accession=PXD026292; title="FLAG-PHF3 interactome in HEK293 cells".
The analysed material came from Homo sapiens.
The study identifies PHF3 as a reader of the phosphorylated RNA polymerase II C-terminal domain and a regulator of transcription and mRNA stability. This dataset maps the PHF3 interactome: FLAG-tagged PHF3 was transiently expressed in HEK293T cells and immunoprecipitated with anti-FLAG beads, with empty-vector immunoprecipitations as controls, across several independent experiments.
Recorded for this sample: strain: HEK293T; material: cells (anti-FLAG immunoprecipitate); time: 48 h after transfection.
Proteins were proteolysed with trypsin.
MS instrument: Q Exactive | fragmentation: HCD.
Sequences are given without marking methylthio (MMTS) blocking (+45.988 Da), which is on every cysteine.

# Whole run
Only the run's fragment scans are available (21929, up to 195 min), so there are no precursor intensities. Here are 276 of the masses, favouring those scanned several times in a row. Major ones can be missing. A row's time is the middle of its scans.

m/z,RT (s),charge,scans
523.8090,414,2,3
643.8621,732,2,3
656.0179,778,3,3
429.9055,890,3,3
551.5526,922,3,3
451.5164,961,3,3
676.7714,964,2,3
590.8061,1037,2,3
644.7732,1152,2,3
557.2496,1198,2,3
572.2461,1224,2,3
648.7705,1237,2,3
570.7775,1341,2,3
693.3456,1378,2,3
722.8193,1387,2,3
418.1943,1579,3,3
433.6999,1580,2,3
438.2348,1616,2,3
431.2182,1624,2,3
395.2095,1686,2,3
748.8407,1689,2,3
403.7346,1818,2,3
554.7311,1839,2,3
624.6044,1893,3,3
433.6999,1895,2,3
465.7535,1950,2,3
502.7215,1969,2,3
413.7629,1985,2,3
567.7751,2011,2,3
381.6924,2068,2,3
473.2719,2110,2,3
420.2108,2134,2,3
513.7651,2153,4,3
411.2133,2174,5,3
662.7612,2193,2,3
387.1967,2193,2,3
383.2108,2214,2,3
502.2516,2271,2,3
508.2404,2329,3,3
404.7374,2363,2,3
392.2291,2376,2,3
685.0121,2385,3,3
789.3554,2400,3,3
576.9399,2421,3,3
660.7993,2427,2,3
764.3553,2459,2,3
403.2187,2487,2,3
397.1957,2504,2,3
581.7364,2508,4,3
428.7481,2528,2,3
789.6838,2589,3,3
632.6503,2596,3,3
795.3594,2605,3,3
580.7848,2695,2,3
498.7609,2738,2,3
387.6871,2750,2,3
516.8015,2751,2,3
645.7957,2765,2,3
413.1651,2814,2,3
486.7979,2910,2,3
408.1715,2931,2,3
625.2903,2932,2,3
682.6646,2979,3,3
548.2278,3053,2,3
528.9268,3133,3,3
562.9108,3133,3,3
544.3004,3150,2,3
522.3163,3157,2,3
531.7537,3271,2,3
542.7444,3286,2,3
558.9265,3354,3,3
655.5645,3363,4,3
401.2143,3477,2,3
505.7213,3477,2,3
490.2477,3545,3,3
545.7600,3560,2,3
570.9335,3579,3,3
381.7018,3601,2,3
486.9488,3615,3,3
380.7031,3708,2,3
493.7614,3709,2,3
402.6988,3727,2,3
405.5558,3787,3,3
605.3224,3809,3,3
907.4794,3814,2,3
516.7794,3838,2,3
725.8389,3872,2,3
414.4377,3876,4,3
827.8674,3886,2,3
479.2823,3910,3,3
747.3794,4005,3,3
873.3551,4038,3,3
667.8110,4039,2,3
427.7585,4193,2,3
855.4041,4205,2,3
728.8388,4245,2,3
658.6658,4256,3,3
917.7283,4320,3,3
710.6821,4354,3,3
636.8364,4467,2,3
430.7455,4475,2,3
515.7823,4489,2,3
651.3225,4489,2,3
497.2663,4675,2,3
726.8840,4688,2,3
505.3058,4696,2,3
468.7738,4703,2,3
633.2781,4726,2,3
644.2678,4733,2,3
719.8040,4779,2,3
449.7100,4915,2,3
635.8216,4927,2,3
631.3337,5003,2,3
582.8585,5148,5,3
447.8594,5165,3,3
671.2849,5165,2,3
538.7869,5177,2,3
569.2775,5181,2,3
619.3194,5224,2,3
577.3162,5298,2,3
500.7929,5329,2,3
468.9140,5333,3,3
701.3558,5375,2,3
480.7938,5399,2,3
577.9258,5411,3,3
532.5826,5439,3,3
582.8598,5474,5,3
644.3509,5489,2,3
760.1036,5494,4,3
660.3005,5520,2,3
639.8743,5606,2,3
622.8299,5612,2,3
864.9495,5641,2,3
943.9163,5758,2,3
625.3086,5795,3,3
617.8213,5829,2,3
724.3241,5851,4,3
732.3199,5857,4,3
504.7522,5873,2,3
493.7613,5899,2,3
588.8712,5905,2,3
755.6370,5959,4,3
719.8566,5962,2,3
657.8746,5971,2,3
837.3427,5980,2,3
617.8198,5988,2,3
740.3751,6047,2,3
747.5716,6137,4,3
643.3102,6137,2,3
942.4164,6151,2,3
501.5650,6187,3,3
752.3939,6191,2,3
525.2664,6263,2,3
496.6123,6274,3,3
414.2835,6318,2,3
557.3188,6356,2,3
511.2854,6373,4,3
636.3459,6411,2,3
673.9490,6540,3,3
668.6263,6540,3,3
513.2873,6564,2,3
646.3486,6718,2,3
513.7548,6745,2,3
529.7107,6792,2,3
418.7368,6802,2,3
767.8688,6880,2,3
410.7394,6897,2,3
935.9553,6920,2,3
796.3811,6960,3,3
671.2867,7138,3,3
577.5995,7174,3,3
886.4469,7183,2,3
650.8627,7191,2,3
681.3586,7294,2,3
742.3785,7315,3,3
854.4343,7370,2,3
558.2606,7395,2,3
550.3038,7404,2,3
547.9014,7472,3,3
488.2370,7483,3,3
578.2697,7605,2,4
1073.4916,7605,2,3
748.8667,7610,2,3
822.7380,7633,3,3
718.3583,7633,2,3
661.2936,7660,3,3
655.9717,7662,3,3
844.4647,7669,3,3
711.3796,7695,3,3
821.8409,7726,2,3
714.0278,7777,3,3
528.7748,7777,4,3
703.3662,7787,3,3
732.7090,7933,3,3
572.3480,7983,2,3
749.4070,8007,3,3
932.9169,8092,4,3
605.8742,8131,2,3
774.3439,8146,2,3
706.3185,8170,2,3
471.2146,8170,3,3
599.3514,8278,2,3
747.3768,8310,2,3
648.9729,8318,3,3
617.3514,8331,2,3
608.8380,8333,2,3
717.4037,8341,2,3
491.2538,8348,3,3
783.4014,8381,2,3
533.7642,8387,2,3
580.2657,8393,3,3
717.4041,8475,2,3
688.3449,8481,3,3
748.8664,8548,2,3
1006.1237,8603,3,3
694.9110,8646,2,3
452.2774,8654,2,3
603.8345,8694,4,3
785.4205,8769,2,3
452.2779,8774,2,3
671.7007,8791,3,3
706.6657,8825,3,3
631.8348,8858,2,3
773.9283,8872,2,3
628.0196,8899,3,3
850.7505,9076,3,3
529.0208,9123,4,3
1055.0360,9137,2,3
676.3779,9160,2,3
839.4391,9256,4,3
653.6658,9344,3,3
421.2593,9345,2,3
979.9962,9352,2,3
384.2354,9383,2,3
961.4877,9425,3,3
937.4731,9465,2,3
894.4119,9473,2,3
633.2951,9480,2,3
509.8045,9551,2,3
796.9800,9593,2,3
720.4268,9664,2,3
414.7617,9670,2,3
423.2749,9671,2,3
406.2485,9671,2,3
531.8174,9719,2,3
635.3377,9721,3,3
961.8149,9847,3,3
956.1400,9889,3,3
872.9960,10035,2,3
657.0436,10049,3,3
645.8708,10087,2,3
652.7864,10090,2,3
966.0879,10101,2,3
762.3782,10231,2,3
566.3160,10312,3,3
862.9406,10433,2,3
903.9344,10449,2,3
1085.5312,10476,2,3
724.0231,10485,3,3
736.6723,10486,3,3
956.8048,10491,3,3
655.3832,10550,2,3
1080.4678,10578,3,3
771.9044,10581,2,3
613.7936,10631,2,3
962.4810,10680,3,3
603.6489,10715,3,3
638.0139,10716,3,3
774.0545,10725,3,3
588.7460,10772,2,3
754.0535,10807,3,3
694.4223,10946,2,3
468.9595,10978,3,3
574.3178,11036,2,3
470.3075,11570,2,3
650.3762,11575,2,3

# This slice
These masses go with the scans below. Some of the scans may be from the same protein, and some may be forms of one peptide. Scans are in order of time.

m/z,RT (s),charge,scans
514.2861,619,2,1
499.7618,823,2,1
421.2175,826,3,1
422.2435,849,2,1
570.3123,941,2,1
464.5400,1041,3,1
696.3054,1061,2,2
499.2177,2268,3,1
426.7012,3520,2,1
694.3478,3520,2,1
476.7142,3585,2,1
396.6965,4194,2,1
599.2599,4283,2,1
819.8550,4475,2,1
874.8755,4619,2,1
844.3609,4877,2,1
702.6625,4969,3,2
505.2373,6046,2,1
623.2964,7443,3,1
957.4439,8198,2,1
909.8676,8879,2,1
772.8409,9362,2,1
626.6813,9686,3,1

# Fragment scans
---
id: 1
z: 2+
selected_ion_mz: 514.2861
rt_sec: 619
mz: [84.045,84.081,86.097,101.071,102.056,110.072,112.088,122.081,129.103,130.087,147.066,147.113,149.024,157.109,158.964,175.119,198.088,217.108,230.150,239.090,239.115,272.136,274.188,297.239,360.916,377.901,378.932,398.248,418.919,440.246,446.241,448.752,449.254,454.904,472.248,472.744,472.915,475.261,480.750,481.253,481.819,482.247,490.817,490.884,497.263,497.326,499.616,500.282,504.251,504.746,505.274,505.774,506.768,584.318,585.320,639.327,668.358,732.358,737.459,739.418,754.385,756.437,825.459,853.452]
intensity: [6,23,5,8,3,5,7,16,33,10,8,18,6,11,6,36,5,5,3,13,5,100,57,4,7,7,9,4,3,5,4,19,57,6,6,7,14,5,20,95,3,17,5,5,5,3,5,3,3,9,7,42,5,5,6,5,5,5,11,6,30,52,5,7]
Sequences that fit: {"RN(deam)QKPEVR": 0.90}
Identified fragments: y1 (175.119) | y2 (274.188) | y4 (500.282) | y6 (756.437) | b2 (272.136) | b6 (754.385) | b7 (853.452) | y1-H2O (157.109) | a7 (825.459) | precursor-NH3^2 (505.774) | Imm-E-H2O (84.045) | Imm-K-NH3 (84.081) | Imm-Q (101.071) | Imm-E (102.056) | Imm-R-NH3 (112.088)

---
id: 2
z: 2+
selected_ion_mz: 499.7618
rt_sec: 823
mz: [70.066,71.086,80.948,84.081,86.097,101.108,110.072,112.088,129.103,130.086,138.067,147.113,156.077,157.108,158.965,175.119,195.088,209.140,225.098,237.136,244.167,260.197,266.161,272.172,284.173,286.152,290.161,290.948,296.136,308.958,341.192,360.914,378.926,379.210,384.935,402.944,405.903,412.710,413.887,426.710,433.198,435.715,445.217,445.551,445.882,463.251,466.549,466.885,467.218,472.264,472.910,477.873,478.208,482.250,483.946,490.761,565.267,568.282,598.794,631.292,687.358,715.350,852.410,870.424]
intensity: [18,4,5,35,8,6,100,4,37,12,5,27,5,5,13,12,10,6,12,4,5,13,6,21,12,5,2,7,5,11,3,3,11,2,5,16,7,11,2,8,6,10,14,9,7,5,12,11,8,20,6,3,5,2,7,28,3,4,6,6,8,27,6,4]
Sequences that fit: {"REPQGFHK": 0.95}
Identified fragments: y1 (147.113) | y2 (284.173) | b2 (286.152) | b5 (568.282) | b6 (715.350) | b7 (852.410) | b7^2 (426.710) | y1-H2O (129.103) | y1-NH3 (130.086) | y2-H2O (266.161) | y7-H2O^2 (412.710) | a6 (687.358) | precursor-H2O^2 (490.761) | Imm-P (70.066) | Imm-K-NH3 (84.081) | Imm-K (101.108) | Imm-H (110.072) | Imm-R-NH3 (112.088)

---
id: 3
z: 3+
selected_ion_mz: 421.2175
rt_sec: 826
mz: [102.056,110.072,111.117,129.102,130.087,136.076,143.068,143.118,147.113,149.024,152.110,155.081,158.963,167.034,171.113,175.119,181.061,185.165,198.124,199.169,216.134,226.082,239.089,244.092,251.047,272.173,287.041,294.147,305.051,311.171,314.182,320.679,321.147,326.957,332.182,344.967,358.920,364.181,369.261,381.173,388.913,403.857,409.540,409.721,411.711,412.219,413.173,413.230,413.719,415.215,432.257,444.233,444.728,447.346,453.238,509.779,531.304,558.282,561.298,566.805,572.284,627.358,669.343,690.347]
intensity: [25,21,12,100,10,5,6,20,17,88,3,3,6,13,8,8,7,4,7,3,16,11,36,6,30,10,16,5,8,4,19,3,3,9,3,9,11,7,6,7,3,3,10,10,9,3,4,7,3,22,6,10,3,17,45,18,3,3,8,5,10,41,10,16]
Sequences that fit: {"ENISKEEERK": 0.99}
Identified fragments: y1 (147.113) | y2^2 (152.110) | y3 (432.257) | y4 (561.298) | y5 (690.347) | y6^2 (409.721) | y7^2 (453.238) | y8^2 (509.779) | y9^2 (566.805) | b2 (244.092) | y1-H2O (129.102) | y1-NH3 (130.087) | y7-H2O^2 (444.233) | y7-NH3^2 (444.728) | y9-NH3^2 (558.282) | b2-H2O (226.082) | a1 (102.056) | precursor-H2O^3 (415.215)

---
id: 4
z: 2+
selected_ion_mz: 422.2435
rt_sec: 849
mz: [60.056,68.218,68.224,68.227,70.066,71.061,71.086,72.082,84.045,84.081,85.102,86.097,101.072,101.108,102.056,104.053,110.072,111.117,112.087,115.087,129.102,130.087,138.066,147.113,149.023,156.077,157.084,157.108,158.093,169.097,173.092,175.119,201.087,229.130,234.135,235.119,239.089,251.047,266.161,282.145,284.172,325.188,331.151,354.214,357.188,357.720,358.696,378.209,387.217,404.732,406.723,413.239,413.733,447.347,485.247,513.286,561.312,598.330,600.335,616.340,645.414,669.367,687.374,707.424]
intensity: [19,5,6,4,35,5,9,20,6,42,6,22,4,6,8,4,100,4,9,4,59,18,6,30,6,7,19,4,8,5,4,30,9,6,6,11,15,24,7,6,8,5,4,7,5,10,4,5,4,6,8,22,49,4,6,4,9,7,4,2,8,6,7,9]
Sequences that fit: {"RAEQLAR": 0.98}
Identified fragments: y1 (175.119) | y5 (616.340) | y6 (687.374) | b3 (357.188) | b4 (485.247) | b5 (598.330) | b6 (669.367) | y1-H2O (157.108) | y1-NH3 (158.093) | y2-NH3 (229.130) | precursor-H2O^2 (413.239) | precursor-NH3^2 (413.733) | Imm-E-H2O (84.045) | Imm-L/I (86.097) | Imm-Q (101.072) | Imm-E (102.056) | Imm-R-NH3 (112.087)

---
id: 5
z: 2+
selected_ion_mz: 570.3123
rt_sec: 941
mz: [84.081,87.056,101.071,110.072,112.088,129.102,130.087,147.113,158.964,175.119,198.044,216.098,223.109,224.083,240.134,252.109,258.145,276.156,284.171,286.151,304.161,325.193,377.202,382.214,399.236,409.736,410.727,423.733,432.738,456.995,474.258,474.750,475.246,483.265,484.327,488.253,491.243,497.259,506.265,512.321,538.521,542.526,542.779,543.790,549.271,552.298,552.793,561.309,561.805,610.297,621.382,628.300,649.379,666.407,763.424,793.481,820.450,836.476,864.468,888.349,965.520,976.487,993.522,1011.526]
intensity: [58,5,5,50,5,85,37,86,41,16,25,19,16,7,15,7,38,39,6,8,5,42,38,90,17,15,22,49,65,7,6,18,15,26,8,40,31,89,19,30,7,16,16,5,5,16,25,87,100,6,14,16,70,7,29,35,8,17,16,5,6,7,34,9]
Sequences that fit: {"REILHNTEK": 0.99}
Identified fragments: y1 (147.113) | y2 (276.156) | y3 (377.202) | y4 (491.243) | y5 (628.300) | b2 (286.151) | b3 (399.236) | b4 (512.321) | b5 (649.379) | b5^2 (325.193) | b6 (763.424) | b6^2 (382.214) | b7 (864.468) | b7^2 (432.738) | b8^2 (497.259) | y1-H2O (129.102) | y1-NH3 (130.087) | y2-H2O (258.145) | y5-H2O (610.297) | b7-H2O^2 (423.733) | b8-NH3 (976.487) | b8-H2O^2 (488.253) | a4 (484.327) | a5 (621.382) | a7 (836.476) | precursor-H2O^2 (561.309) | precursor-NH3^2 (561.805) | internal-NT (216.098) | internal-HN (252.109) | Imm-K-NH3 (84.081) | Imm-N (87.056) | Imm-H (110.072) | Imm-R-NH3 (112.088)

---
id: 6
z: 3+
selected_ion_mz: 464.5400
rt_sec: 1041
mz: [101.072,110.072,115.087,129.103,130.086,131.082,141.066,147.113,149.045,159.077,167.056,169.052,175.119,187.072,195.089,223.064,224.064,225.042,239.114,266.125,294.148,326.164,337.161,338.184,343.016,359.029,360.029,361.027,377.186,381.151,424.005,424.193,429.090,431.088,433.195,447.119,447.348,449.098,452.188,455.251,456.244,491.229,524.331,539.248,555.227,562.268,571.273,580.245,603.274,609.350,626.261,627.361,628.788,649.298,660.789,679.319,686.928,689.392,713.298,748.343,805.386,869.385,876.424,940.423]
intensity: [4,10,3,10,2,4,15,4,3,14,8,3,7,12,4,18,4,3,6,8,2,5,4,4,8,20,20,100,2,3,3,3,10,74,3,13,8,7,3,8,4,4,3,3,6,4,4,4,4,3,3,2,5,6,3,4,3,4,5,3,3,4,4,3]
Sequences that fit: {"ADAGHAGVSANM(ox)M(ox)K": 0.99}
Identified fragments: y1 (147.113) | y2 (294.148) | y4 (555.227) | y5 (626.261) | y6 (713.298) | y8 (869.385) | y9 (940.423) | y10^2 (539.248) | y12^2 (603.274) | y13^2 (660.789) | b2 (187.072) | b5 (452.188) | b7 (580.245) | b8 (679.319) | y1-H2O (129.103) | y1-NH3 (130.086) | y3-CH4SO (377.186) | y4-CH4SO (491.229) | y5-CH4SO (562.268) | y6-CH4SO (649.298) | y8-CH4SO (805.386) | y9-CH4SO (876.424) | y12-CH4SO^2 (571.273) | y13-CH4SO^2 (628.788) | b9-H2O (748.343) | a2 (159.077) | a5 (424.193) | Imm-H (110.072)

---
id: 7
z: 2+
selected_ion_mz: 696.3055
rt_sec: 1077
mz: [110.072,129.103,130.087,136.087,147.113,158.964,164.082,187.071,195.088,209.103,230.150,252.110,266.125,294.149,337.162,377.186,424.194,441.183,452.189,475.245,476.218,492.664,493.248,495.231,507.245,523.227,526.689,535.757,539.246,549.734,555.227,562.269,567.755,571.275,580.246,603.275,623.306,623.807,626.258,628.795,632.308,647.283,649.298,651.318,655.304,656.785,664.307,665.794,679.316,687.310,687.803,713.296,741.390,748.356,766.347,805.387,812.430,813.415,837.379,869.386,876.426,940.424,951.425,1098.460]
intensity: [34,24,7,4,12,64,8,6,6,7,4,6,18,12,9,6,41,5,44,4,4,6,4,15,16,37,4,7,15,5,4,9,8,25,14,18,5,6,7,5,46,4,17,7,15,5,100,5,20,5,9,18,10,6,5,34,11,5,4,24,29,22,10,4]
The same neutral mass as scan 6, in a different charge state. Shared peaks include that scan's y2, y4, y5, y6, y8, y9, y10^2 and y12^2.
Sequences that fit: {"ADAGHAGVSANM(ox)M(ox)K": 0.99}
Identified fragments: y1 (147.113) | y2 (294.149) | y3 (441.183) | y4 (555.227) | y5 (626.258) | y6 (713.296) | y8 (869.386) | y9 (940.424) | y10^2 (539.246) | y11^2 (567.755) | y12^2 (603.275) | b2 (187.071) | b5 (452.189) | b6 (523.227) | b7 (580.246) | b8 (679.316) | b9 (766.347) | b10 (837.379) | b11 (951.425) | b11^2 (476.218) | b12 (1098.460) | b12^2 (549.734) | y1-H2O (129.103) | y1-NH3 (130.087) | y2-CH4SO (230.150) | y3-CH4SO (377.186) | y5-CH4SO (562.269) | y6-CH4SO (649.298) | y8-CH4SO (805.387) | y9-CH4SO (876.426) | y10-CH4SO^2 (507.245) | y11-CH4SO^2 (535.757) | y12-CH4SO^2 (571.275) | a5 (424.194) | a6 (495.231) | a8 (651.318) | precursor-CH4SO^2 (664.307) | internal-AGH (266.125) | internal-AGHA (337.162) | Imm-H (110.072)

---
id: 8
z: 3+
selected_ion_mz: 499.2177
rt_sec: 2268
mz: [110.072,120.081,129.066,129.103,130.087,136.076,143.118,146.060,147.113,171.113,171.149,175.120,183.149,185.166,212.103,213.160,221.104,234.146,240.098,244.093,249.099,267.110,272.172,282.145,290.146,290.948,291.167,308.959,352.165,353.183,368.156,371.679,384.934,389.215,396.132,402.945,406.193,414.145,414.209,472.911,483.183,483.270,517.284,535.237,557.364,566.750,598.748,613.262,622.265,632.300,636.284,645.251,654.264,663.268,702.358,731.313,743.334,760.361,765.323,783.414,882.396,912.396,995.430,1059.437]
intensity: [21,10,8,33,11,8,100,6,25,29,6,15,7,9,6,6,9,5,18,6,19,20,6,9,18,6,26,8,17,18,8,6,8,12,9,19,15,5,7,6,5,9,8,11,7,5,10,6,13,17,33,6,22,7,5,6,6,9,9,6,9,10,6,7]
Sequences that fit: {"AVEHM(ox)FETEDGSK": 0.99}
Identified fragments: y1 (147.113) | y2 (234.146) | y3 (291.167) | y4 (406.193) | y5 (535.237) | y6 (636.284) | y7 (765.323) | y8 (912.396) | y9 (1059.437) | y10^2 (598.748) | y11^2 (663.268) | b2 (171.113) | b6 (731.313) | y1-H2O (129.103) | y1-NH3 (130.087) | y9-CH4SO (995.430) | y10-CH4SO^2 (566.750) | y11-H2O^2 (654.264) | b3-H2O (282.145) | a2 (143.118) | internal-EH-H2O (249.099) | internal-EH (267.110) | internal-EHM(ox)-H2O (396.132) | internal-EHM(ox) (414.145) | Imm-H (110.072) | Imm-F (120.081)

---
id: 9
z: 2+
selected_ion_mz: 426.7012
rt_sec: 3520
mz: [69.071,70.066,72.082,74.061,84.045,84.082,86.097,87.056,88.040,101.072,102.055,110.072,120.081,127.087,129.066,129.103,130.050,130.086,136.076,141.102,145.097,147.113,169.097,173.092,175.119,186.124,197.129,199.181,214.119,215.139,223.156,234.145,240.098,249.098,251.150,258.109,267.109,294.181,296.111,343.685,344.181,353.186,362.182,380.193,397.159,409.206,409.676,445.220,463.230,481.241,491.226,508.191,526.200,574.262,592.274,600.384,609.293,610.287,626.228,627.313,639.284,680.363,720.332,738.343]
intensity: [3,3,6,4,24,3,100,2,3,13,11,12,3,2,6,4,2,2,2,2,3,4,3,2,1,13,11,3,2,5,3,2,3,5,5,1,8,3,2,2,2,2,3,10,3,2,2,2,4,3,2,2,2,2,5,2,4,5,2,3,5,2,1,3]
Sequences that fit: {"NVIETCK": 0.99}
Identified fragments: y1 (147.113) | y2 (296.111) | y3 (397.159) | y4 (526.200) | y5 (639.284) | b2 (214.119) | y1-H2O (129.103) | y1-NH3 (130.086) | y4-H2O (508.191) | a1 (87.056) | a2 (186.124) | internal-IET (344.181) | Imm-V (72.082) | Imm-T (74.061) | Imm-E-H2O (84.045) | Imm-K-NH3 (84.082) | Imm-L/I (86.097) | Imm-E (102.055)

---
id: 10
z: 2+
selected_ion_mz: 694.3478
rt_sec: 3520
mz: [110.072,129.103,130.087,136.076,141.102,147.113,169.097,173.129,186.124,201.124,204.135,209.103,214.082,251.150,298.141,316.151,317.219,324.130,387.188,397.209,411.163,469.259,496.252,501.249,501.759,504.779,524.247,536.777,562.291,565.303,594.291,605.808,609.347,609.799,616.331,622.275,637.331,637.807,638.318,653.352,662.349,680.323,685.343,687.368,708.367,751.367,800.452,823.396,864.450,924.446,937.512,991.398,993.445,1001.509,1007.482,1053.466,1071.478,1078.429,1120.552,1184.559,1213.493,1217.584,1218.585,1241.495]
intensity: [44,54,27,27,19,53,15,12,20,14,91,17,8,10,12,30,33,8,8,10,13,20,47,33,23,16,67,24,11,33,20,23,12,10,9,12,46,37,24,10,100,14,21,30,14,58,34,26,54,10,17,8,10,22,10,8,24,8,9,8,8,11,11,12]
Sequences that fit: {"ISDAHLADTM(ox)IGK": 0.99}
Identified fragments: y1 (147.113) | y2 (204.135) | y3 (317.219) | y5 (565.303) | y6 (680.323) | y7 (751.367) | y8 (864.450) | y9 (1001.509) | y10^2 (536.777) | y11^2 (594.291) | y12^2 (637.807) | b2 (201.124) | b3 (316.151) | b4 (387.188) | b5 (524.247) | b6 (637.331) | b7 (708.367) | b8 (823.396) | b9 (924.446) | b10 (1071.478) | b11 (1184.559) | y1-H2O (129.103) | y1-NH3 (130.087) | y2-H2O (186.124) | y6-CH4SO (616.331) | y7-CH4SO (687.368) | y8-CH4SO (800.452) | y9-CH4SO (937.512) | y10-CH4SO^2 (504.779) | y11-CH4SO^2 (562.291) | y12-CH4SO^2 (605.808) | b3-H2O (298.141) | b10-CH4SO (1007.482) | b10-H2O (1053.466) | a2 (173.129) | a5 (496.252) | precursor-CH4SO^2 (662.349) | precursor-H2O^2 (685.343) | internal-AH (209.103) | internal-HL (251.150) | internal-DAH (324.130) | internal-SDAH (411.163) | Imm-H (110.072)

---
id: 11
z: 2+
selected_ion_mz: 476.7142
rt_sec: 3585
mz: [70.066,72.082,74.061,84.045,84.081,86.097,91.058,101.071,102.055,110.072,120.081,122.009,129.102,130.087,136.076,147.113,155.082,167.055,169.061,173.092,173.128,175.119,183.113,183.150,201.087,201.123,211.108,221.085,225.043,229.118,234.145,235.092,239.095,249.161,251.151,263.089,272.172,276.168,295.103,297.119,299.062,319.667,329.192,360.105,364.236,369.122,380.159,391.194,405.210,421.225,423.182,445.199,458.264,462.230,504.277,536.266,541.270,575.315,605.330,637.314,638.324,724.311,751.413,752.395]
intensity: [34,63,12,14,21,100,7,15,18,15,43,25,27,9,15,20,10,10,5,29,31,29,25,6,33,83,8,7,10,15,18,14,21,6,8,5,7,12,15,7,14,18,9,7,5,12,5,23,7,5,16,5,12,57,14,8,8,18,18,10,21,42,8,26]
Sequences that fit: {"EVCLASER": 0.99}
Identified fragments: y1 (175.119) | y3 (391.194) | y4 (462.230) | y5 (575.315) | y6 (724.311) | b2 (229.118) | y4-NH3 (445.199) | b2-H2O (211.108) | b3-H2O (360.105) | a1 (102.055) | a2 (201.123) | Imm-V (72.082) | Imm-E-H2O (84.045) | Imm-L/I (86.097)
Likely interfering peptide: AEFTVETR (2+, m/z 476.74): b2 (201.087) | y2 (276.168) | y3 (405.210) | y4 (504.277) | y5 (605.330) | y6 (752.395)

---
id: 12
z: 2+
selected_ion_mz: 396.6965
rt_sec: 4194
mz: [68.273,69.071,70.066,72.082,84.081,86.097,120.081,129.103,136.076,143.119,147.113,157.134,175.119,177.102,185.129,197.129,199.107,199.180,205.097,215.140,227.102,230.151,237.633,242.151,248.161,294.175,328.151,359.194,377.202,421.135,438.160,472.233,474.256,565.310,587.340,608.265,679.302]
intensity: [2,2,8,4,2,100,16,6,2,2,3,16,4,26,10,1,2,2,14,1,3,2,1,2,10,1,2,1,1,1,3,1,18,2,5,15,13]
Sequences that fit: {"IAGLCNR": 0.98}
Identified fragments: y1 (175.119) | y3 (438.160) | y5 (608.265) | y6 (679.302) | b2 (185.129) | b3 (242.151) | y3-NH3 (421.135) | a2 (157.134) | Imm-L/I (86.097)

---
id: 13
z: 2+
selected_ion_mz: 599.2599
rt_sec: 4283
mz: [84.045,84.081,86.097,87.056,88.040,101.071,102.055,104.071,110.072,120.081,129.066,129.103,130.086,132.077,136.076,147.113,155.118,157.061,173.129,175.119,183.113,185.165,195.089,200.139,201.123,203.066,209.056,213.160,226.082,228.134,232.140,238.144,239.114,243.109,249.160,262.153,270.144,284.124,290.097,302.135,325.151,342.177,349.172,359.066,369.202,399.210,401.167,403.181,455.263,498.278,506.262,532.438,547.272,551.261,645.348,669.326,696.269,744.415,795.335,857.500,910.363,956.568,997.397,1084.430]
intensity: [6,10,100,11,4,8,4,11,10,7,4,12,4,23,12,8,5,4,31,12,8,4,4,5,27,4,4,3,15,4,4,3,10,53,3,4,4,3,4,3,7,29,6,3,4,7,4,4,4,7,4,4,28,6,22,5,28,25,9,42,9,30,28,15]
Sequences that fit: {"LSSDVCPTSDK": 0.99}
Identified fragments: y1 (147.113) | y3 (349.172) | y5 (547.272) | y6 (696.269) | y7 (795.335) | y8 (910.363) | y9 (997.397) | y10 (1084.430) | b2 (201.123) | b4 (403.181) | y1-H2O (129.103) | y1-NH3 (130.086) | b2-H2O (183.113) | b3-H2O (270.144) | a2 (173.129) | internal-SDV-H2O (284.124) | internal-SSD (290.097) | internal-SDV (302.135) | internal-PTSD (401.167) | Imm-K-NH3 (84.081) | Imm-L/I (86.097) | Imm-D (88.040)
Likely interfering peptide: NQVLVFVHSR (2+, m/z 599.84): y1 (175.119) | b2 (243.109) | y2 (262.153) | b3 (342.177) | y3 (399.210) | b4 (455.263) | y4 (498.278) | y5 (645.348) | y6 (744.415) | y7 (857.500) | y8 (956.568)

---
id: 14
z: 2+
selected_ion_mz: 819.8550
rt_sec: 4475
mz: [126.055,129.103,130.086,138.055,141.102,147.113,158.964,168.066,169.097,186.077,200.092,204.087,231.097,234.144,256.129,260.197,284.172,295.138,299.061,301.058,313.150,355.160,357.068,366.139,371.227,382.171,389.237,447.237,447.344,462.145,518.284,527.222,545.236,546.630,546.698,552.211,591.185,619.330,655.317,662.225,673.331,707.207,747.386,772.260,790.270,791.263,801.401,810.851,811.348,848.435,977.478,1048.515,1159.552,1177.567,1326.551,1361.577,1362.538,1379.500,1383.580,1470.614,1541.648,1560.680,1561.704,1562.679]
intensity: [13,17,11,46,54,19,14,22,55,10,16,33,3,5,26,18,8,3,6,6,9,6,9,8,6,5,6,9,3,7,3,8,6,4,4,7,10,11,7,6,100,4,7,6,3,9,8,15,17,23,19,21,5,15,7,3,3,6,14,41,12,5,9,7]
Sequences that fit: {"PASGCEAETQTEELK": 0.99}
Identified fragments: y1 (147.113) | y2 (260.197) | y3 (389.237) | y4 (518.284) | y5 (619.330) | y6 (747.386) | y7 (848.435) | y8 (977.478) | y9 (1048.515) | y10 (1177.567) | y11 (1326.551) | y12 (1383.580) | y13 (1470.614) | y14 (1541.648) | b2 (169.097) | b3 (256.129) | b4 (313.150) | b5 (462.145) | b6 (591.185) | b7 (662.225) | b8 (791.263) | b13 (1379.500) | y1-H2O (129.103) | y1-NH3 (130.086) | y3-H2O (371.227) | y10-H2O (1159.552) | b4-H2O (295.138) | a2 (141.102) | precursor-H2O^2 (810.851) | precursor-NH3^2 (811.348) | internal-ET (231.097)

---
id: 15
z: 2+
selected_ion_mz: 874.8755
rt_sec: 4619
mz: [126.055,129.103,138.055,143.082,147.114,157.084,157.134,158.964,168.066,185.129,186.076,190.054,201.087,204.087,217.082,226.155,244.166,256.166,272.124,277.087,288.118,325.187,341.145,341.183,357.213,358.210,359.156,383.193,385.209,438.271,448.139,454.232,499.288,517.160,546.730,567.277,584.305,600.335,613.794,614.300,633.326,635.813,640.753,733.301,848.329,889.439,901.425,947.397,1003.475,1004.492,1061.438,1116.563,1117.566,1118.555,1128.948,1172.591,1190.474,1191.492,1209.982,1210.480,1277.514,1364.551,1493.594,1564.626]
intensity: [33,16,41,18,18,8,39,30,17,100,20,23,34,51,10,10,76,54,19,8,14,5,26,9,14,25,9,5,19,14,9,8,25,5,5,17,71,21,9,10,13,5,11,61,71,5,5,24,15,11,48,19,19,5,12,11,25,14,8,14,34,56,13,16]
Sequences that fit: {"IAAESSENVDCPENPK": 0.99}
Identified fragments: y1 (147.114) | y2 (244.166) | y3 (358.210) | y5 (584.305) | y6 (733.301) | y7 (848.329) | y8 (947.397) | y9 (1061.438) | y10 (1190.474) | y11 (1277.514) | y12 (1364.551) | y13 (1493.594) | y14 (1564.626) | b2 (185.129) | b3 (256.166) | b4 (385.209) | b9 (901.425) | y1-H2O (129.103) | y2-H2O (226.155) | y3-NH3 (341.183) | y5-NH3 (567.277) | b5-H2O (454.232) | a2 (157.134) | a4 (357.213) | internal-AA (143.082) | internal-AE (201.087) | internal-ES (217.082) | internal-AAE (272.124) | internal-AES (288.118) | internal-PEN (341.145) | internal-AAES (359.156)

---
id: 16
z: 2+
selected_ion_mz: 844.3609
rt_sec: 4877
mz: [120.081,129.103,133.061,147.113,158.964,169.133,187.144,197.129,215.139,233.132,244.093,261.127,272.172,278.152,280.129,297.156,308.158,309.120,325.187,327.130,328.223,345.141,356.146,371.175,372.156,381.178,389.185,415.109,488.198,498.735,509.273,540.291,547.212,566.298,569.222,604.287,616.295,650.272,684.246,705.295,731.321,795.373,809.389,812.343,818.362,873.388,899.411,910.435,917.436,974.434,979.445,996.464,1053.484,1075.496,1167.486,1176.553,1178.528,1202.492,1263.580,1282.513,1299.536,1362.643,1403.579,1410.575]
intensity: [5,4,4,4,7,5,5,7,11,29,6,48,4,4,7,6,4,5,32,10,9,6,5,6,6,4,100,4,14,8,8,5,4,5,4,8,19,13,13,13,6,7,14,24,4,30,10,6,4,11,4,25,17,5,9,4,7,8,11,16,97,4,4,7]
Sequences that fit: {"M(ox)LQPCGPPADKPEEN": 0.99}
Identified fragments: y1 (133.061) | y4 (488.198) | y5 (616.295) | y6 (731.321) | y8 (899.411) | y9 (996.464) | y9^2 (498.735) | y10 (1053.484) | y11 (1202.492) | y12 (1299.536) | y12^2 (650.272) | b2 (261.127) | b3 (389.185) | y2-H2O (244.093) | y9-NH3 (979.445) | y12-NH3 (1282.513) | y13-NH3 (1410.575) | b2-CH4SO (197.129) | b3-CH4SO (325.187) | b3-H2O (371.175) | b3-NH3 (372.156) | b13-NH3^2 (705.295) | a2 (233.132) | internal-PEE (356.146) | internal-PPAD (381.178) | internal-PPADK (509.273) | internal-PCGPPA (569.222)

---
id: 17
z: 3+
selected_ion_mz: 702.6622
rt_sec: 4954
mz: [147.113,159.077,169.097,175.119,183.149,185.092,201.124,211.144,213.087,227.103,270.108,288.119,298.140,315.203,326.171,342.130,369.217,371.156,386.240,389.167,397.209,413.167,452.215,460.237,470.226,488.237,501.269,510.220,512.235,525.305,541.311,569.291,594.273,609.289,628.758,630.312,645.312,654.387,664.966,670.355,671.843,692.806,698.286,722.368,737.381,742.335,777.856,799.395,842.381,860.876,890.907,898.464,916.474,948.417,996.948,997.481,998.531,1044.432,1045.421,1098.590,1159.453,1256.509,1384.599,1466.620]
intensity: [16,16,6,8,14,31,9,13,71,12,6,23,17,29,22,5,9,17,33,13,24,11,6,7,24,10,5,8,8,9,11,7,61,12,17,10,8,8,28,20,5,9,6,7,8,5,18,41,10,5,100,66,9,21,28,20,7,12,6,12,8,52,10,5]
Sequences that fit: {"GPPPHEHRGHDGPGHGGGGHR selected as M+1": 0.30}
Identified fragments: y1 (175.119) | b11^2 (609.289)

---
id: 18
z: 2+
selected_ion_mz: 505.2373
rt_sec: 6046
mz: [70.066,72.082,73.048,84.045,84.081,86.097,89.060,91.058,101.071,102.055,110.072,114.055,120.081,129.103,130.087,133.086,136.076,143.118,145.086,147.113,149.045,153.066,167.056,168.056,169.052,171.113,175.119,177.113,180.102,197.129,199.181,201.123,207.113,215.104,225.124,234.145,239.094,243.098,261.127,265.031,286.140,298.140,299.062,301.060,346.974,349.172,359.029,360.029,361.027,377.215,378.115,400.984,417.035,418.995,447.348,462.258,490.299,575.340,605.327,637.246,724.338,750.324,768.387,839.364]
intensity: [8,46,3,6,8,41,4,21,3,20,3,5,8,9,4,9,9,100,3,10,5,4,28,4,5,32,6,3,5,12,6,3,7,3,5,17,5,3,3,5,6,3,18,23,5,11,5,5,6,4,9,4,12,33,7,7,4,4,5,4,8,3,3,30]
Sequences that fit: {"AVDCLLDSK": 0.99}
Identified fragments: y1 (147.113) | y2 (234.145) | y3 (349.172) | y4 (462.258) | y5 (575.340) | y6 (724.338) | y7 (839.364) | b2 (171.113) | b3 (286.140) | y1-H2O (129.103) | y1-NH3 (130.087) | a2 (143.118) | internal-VD (215.104) | internal-DC (265.031) | internal-DCL (378.115) | Imm-V (72.082) | Imm-K-NH3 (84.081) | Imm-L/I (86.097)

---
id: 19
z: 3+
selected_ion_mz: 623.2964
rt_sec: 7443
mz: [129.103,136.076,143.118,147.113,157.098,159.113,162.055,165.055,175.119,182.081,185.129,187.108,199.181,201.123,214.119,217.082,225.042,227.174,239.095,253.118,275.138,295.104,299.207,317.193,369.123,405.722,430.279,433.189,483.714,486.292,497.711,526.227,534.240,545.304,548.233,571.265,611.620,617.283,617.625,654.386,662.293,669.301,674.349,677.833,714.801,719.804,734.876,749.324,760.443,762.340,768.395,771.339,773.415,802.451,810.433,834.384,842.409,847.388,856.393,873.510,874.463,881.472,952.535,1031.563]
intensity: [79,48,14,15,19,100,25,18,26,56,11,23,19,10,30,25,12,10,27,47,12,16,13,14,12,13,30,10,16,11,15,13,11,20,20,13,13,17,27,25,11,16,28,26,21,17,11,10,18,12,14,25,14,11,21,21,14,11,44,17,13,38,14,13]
Sequences that fit: {"GVGIISEGNETVEDIAAR plus a calcium ion in place of two protons (+37.947 Da), site not determined": 0.90}
Identified fragments: y1 (175.119) | y3 (317.193) | y4 (430.279) | y5 (545.304) | y6 (674.349) | y7 (773.415) | y8 (874.463) | y13^2 (714.801) | y14^2 (771.339) | y16^2 (856.393) | y16^3 (571.265) | b2 (157.098) | b3 (214.119) | y14-H2O^2 (762.340) | y16-H2O^2 (847.388) | a2 (129.103) | precursor-NH3^3 (617.625)

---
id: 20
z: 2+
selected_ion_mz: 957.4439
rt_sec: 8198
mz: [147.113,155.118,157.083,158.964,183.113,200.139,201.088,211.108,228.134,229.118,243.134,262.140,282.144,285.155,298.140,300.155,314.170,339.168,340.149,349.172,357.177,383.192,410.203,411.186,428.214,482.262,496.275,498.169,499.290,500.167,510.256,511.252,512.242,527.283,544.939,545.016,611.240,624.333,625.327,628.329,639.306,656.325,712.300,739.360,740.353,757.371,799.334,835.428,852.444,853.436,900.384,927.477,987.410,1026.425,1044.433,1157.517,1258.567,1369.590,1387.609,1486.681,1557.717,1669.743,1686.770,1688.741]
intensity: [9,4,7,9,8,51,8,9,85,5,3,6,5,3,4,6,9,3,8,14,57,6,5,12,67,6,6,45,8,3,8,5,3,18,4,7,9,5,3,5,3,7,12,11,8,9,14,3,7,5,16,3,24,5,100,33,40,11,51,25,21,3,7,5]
Sequences that fit: {"NLEAVETLGSTSTICSDK": 0.99}
Identified fragments: y1 (147.113) | y2 (262.140) | y3 (349.172) | y4 (498.169) | y6 (712.300) | y7 (799.334) | y8 (900.384) | y9 (987.410) | y10 (1044.433) | y11 (1157.517) | y12 (1258.567) | y13 (1387.609) | y14 (1486.681) | y15 (1557.717) | y16 (1686.770) | b2 (228.134) | b3 (357.177) | b4 (428.214) | b5 (527.283) | b6 (656.325) | b7 (757.371) | b9 (927.477) | y10-H2O (1026.425) | y13-H2O (1369.590) | y16-NH3 (1669.743) | b2-NH3 (211.108) | b3-H2O (339.168) | b3-NH3 (340.149) | b4-H2O (410.203) | b4-NH3 (411.186) | b5-NH3 (510.256) | b7-H2O (739.360) | b7-NH3 (740.353) | b8-H2O (852.444) | b8-NH3 (853.436) | a2 (200.139) | a5 (499.290) | a6 (628.329) | internal-EA (201.088) | internal-VE (229.118) | internal-LE (243.134) | internal-EAV-H2O (282.144) | internal-EAV (300.155) | internal-LEA (314.170)

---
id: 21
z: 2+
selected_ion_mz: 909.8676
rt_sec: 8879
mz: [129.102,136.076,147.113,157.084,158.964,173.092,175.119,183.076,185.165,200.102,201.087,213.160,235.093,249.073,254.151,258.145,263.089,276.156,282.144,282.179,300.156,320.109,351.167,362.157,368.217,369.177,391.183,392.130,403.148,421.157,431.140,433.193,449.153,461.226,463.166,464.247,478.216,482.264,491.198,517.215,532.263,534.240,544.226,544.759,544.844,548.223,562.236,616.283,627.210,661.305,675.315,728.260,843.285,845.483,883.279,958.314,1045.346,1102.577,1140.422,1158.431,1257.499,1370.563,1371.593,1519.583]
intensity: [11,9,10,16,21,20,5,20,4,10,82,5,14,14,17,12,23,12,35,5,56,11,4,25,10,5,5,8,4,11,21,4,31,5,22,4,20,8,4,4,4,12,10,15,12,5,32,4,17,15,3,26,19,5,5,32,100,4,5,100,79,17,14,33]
Sequences that fit: {"EAVCIVLSDDTCSDEK": 0.99}
Identified fragments: y1 (147.113) | y2 (276.156) | y3 (391.183) | y4 (478.216) | y5 (627.210) | y6 (728.260) | y7 (843.285) | y8 (958.314) | y9 (1045.346) | y10 (1158.431) | y11 (1257.499) | y13 (1519.583) | b2 (201.087) | b3 (300.156) | b4 (449.153) | b5 (562.236) | b6 (661.305) | y1-H2O (129.102) | y2-H2O (258.145) | y10-H2O (1140.422) | b2-H2O (183.076) | b3-H2O (282.144) | b4-H2O (431.140) | b5-H2O (544.226) | a2 (173.092) | a4 (421.157) | a5 (534.240) | internal-IV-CO (185.165) | internal-IV (213.160) | internal-CI-CO (235.093) | internal-VC (249.073) | internal-CI (263.089) | internal-AVC (320.109) | internal-VCI (362.157) | internal-AVCI (433.193) | internal-VCIV (461.226)

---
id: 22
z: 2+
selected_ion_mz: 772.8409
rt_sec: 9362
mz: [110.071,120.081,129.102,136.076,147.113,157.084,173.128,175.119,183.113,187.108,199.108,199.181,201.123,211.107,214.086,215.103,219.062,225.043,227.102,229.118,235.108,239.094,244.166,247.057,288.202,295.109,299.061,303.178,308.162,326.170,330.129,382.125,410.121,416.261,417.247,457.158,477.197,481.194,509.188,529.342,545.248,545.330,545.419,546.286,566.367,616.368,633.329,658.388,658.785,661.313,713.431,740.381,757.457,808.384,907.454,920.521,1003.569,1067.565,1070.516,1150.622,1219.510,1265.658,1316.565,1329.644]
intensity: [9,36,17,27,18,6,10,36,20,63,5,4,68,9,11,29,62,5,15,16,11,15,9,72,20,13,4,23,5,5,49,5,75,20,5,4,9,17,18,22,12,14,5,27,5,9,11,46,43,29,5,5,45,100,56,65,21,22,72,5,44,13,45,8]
Sequences that fit: {"EVPCYVFDEELR": 0.99}
Identified fragments: y1 (175.119) | y2 (288.202) | y3 (417.247) | y4 (546.286) | y5 (661.313) | y6 (808.384) | y7 (907.454) | y8 (1070.516) | y9 (1219.510) | y10 (1316.565) | y10^2 (658.785) | b2 (229.118) | b3 (326.170) | b2-H2O (211.107) | b3-H2O (308.162) | b4-H2O (457.158) | a2 (201.123) | internal-PC-CO (219.062) | internal-PC (247.057) | internal-PCY (410.121) | internal-VPCY (509.188) | Imm-F (120.081) | Imm-Y (136.076)

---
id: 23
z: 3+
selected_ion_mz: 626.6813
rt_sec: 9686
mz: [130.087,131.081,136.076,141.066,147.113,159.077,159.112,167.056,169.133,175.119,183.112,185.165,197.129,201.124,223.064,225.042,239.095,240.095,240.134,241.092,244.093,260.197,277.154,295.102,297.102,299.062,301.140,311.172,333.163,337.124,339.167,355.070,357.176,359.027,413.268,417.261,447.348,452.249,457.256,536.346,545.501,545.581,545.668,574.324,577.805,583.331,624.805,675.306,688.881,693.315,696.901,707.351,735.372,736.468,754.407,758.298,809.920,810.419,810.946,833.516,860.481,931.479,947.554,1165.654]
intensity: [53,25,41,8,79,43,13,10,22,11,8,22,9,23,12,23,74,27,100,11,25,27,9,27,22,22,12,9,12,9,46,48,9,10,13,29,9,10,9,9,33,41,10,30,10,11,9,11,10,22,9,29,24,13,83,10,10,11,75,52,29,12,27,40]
Sequences that fit: none found

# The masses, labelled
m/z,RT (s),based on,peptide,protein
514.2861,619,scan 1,RN(deam)QKPEVR,RPL24
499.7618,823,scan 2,REPQGFHK,IGF2R
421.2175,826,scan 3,ENISKEEERK,ABCB7
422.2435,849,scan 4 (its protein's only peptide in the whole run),RAEQLAR,VPS16 (or a close relative) (rests on one peptide)
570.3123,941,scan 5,REILHNTEK,LRRFIP1
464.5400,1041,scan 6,ADAGHAGVSANM(ox)M(ox)K,SPIN1
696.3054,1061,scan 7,ADAGHAGVSANM(ox)M(ox)K,SPIN1
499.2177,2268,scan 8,AVEHM(ox)FETEDGSK,SPIN1
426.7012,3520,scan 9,NVIETCK,NSDHL
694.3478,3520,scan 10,ISDAHLADTM(ox)IGK,SPIN1
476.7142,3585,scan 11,EVCLASER,MSH6
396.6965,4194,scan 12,IAGLCNR,ATP1A1 (or a close relative)
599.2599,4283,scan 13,LSSDVCPTSDK,IGF2R
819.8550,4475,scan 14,PASGCEAETQTEELK,IGF2R
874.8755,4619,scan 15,IAAESSENVDCPENPK,LRRFIP1
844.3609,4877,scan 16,M(ox)LQPCGPPADKPEEN,SF3B5
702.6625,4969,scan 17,GPPPHEHRGHDGPGHGGGGHR selected as M+1 (only a guess),-
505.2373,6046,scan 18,AVDCLLDSK,SEC62
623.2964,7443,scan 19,GVGIISEGNETVEDIAAR + a calcium ion in place of two protons (+37.947 Da) (site open),ATP1A1 (or a close relative)
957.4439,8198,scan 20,NLEAVETLGSTSTICSDK,ATP1A1 (or a close relative)
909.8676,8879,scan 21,EAVCIVLSDDTCSDEK,VCP
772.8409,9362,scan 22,EVPCYVFDEELR,IGF2R
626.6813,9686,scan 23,unknown,-

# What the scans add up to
- Scans 2, 13, 14 and 22: 4 peptides of Cation-independent mannose-6-phosphate receptor (IGF2R, P11717). These scans cover residues 171-182, 983-997, 1265-1275 and 1286-1293 of its 2491 residues.
- Scans 5 and 15: 2 peptides of Leucine-rich repeat flightless-interacting protein 1 (LRRFIP1, Q32MZ4). These scans cover residues 315-323 and 634-649 of its 808 residues.
- Scans 6, 7, 8 and 10: 3 peptides of Spindlin-1 (SPIN1, Q9Y657). These scans cover residues 15-28 and 123-148 of its 262 residues.
- Scans 12, 19 and 20: 3 peptides of Sodium/potassium-transporting ATPase subunit alpha-1 (ATP1A1, P05023). These scans cover residues 360-377, 424-430 and 630-647 of its 1023 residues. Each could also come from a close relative.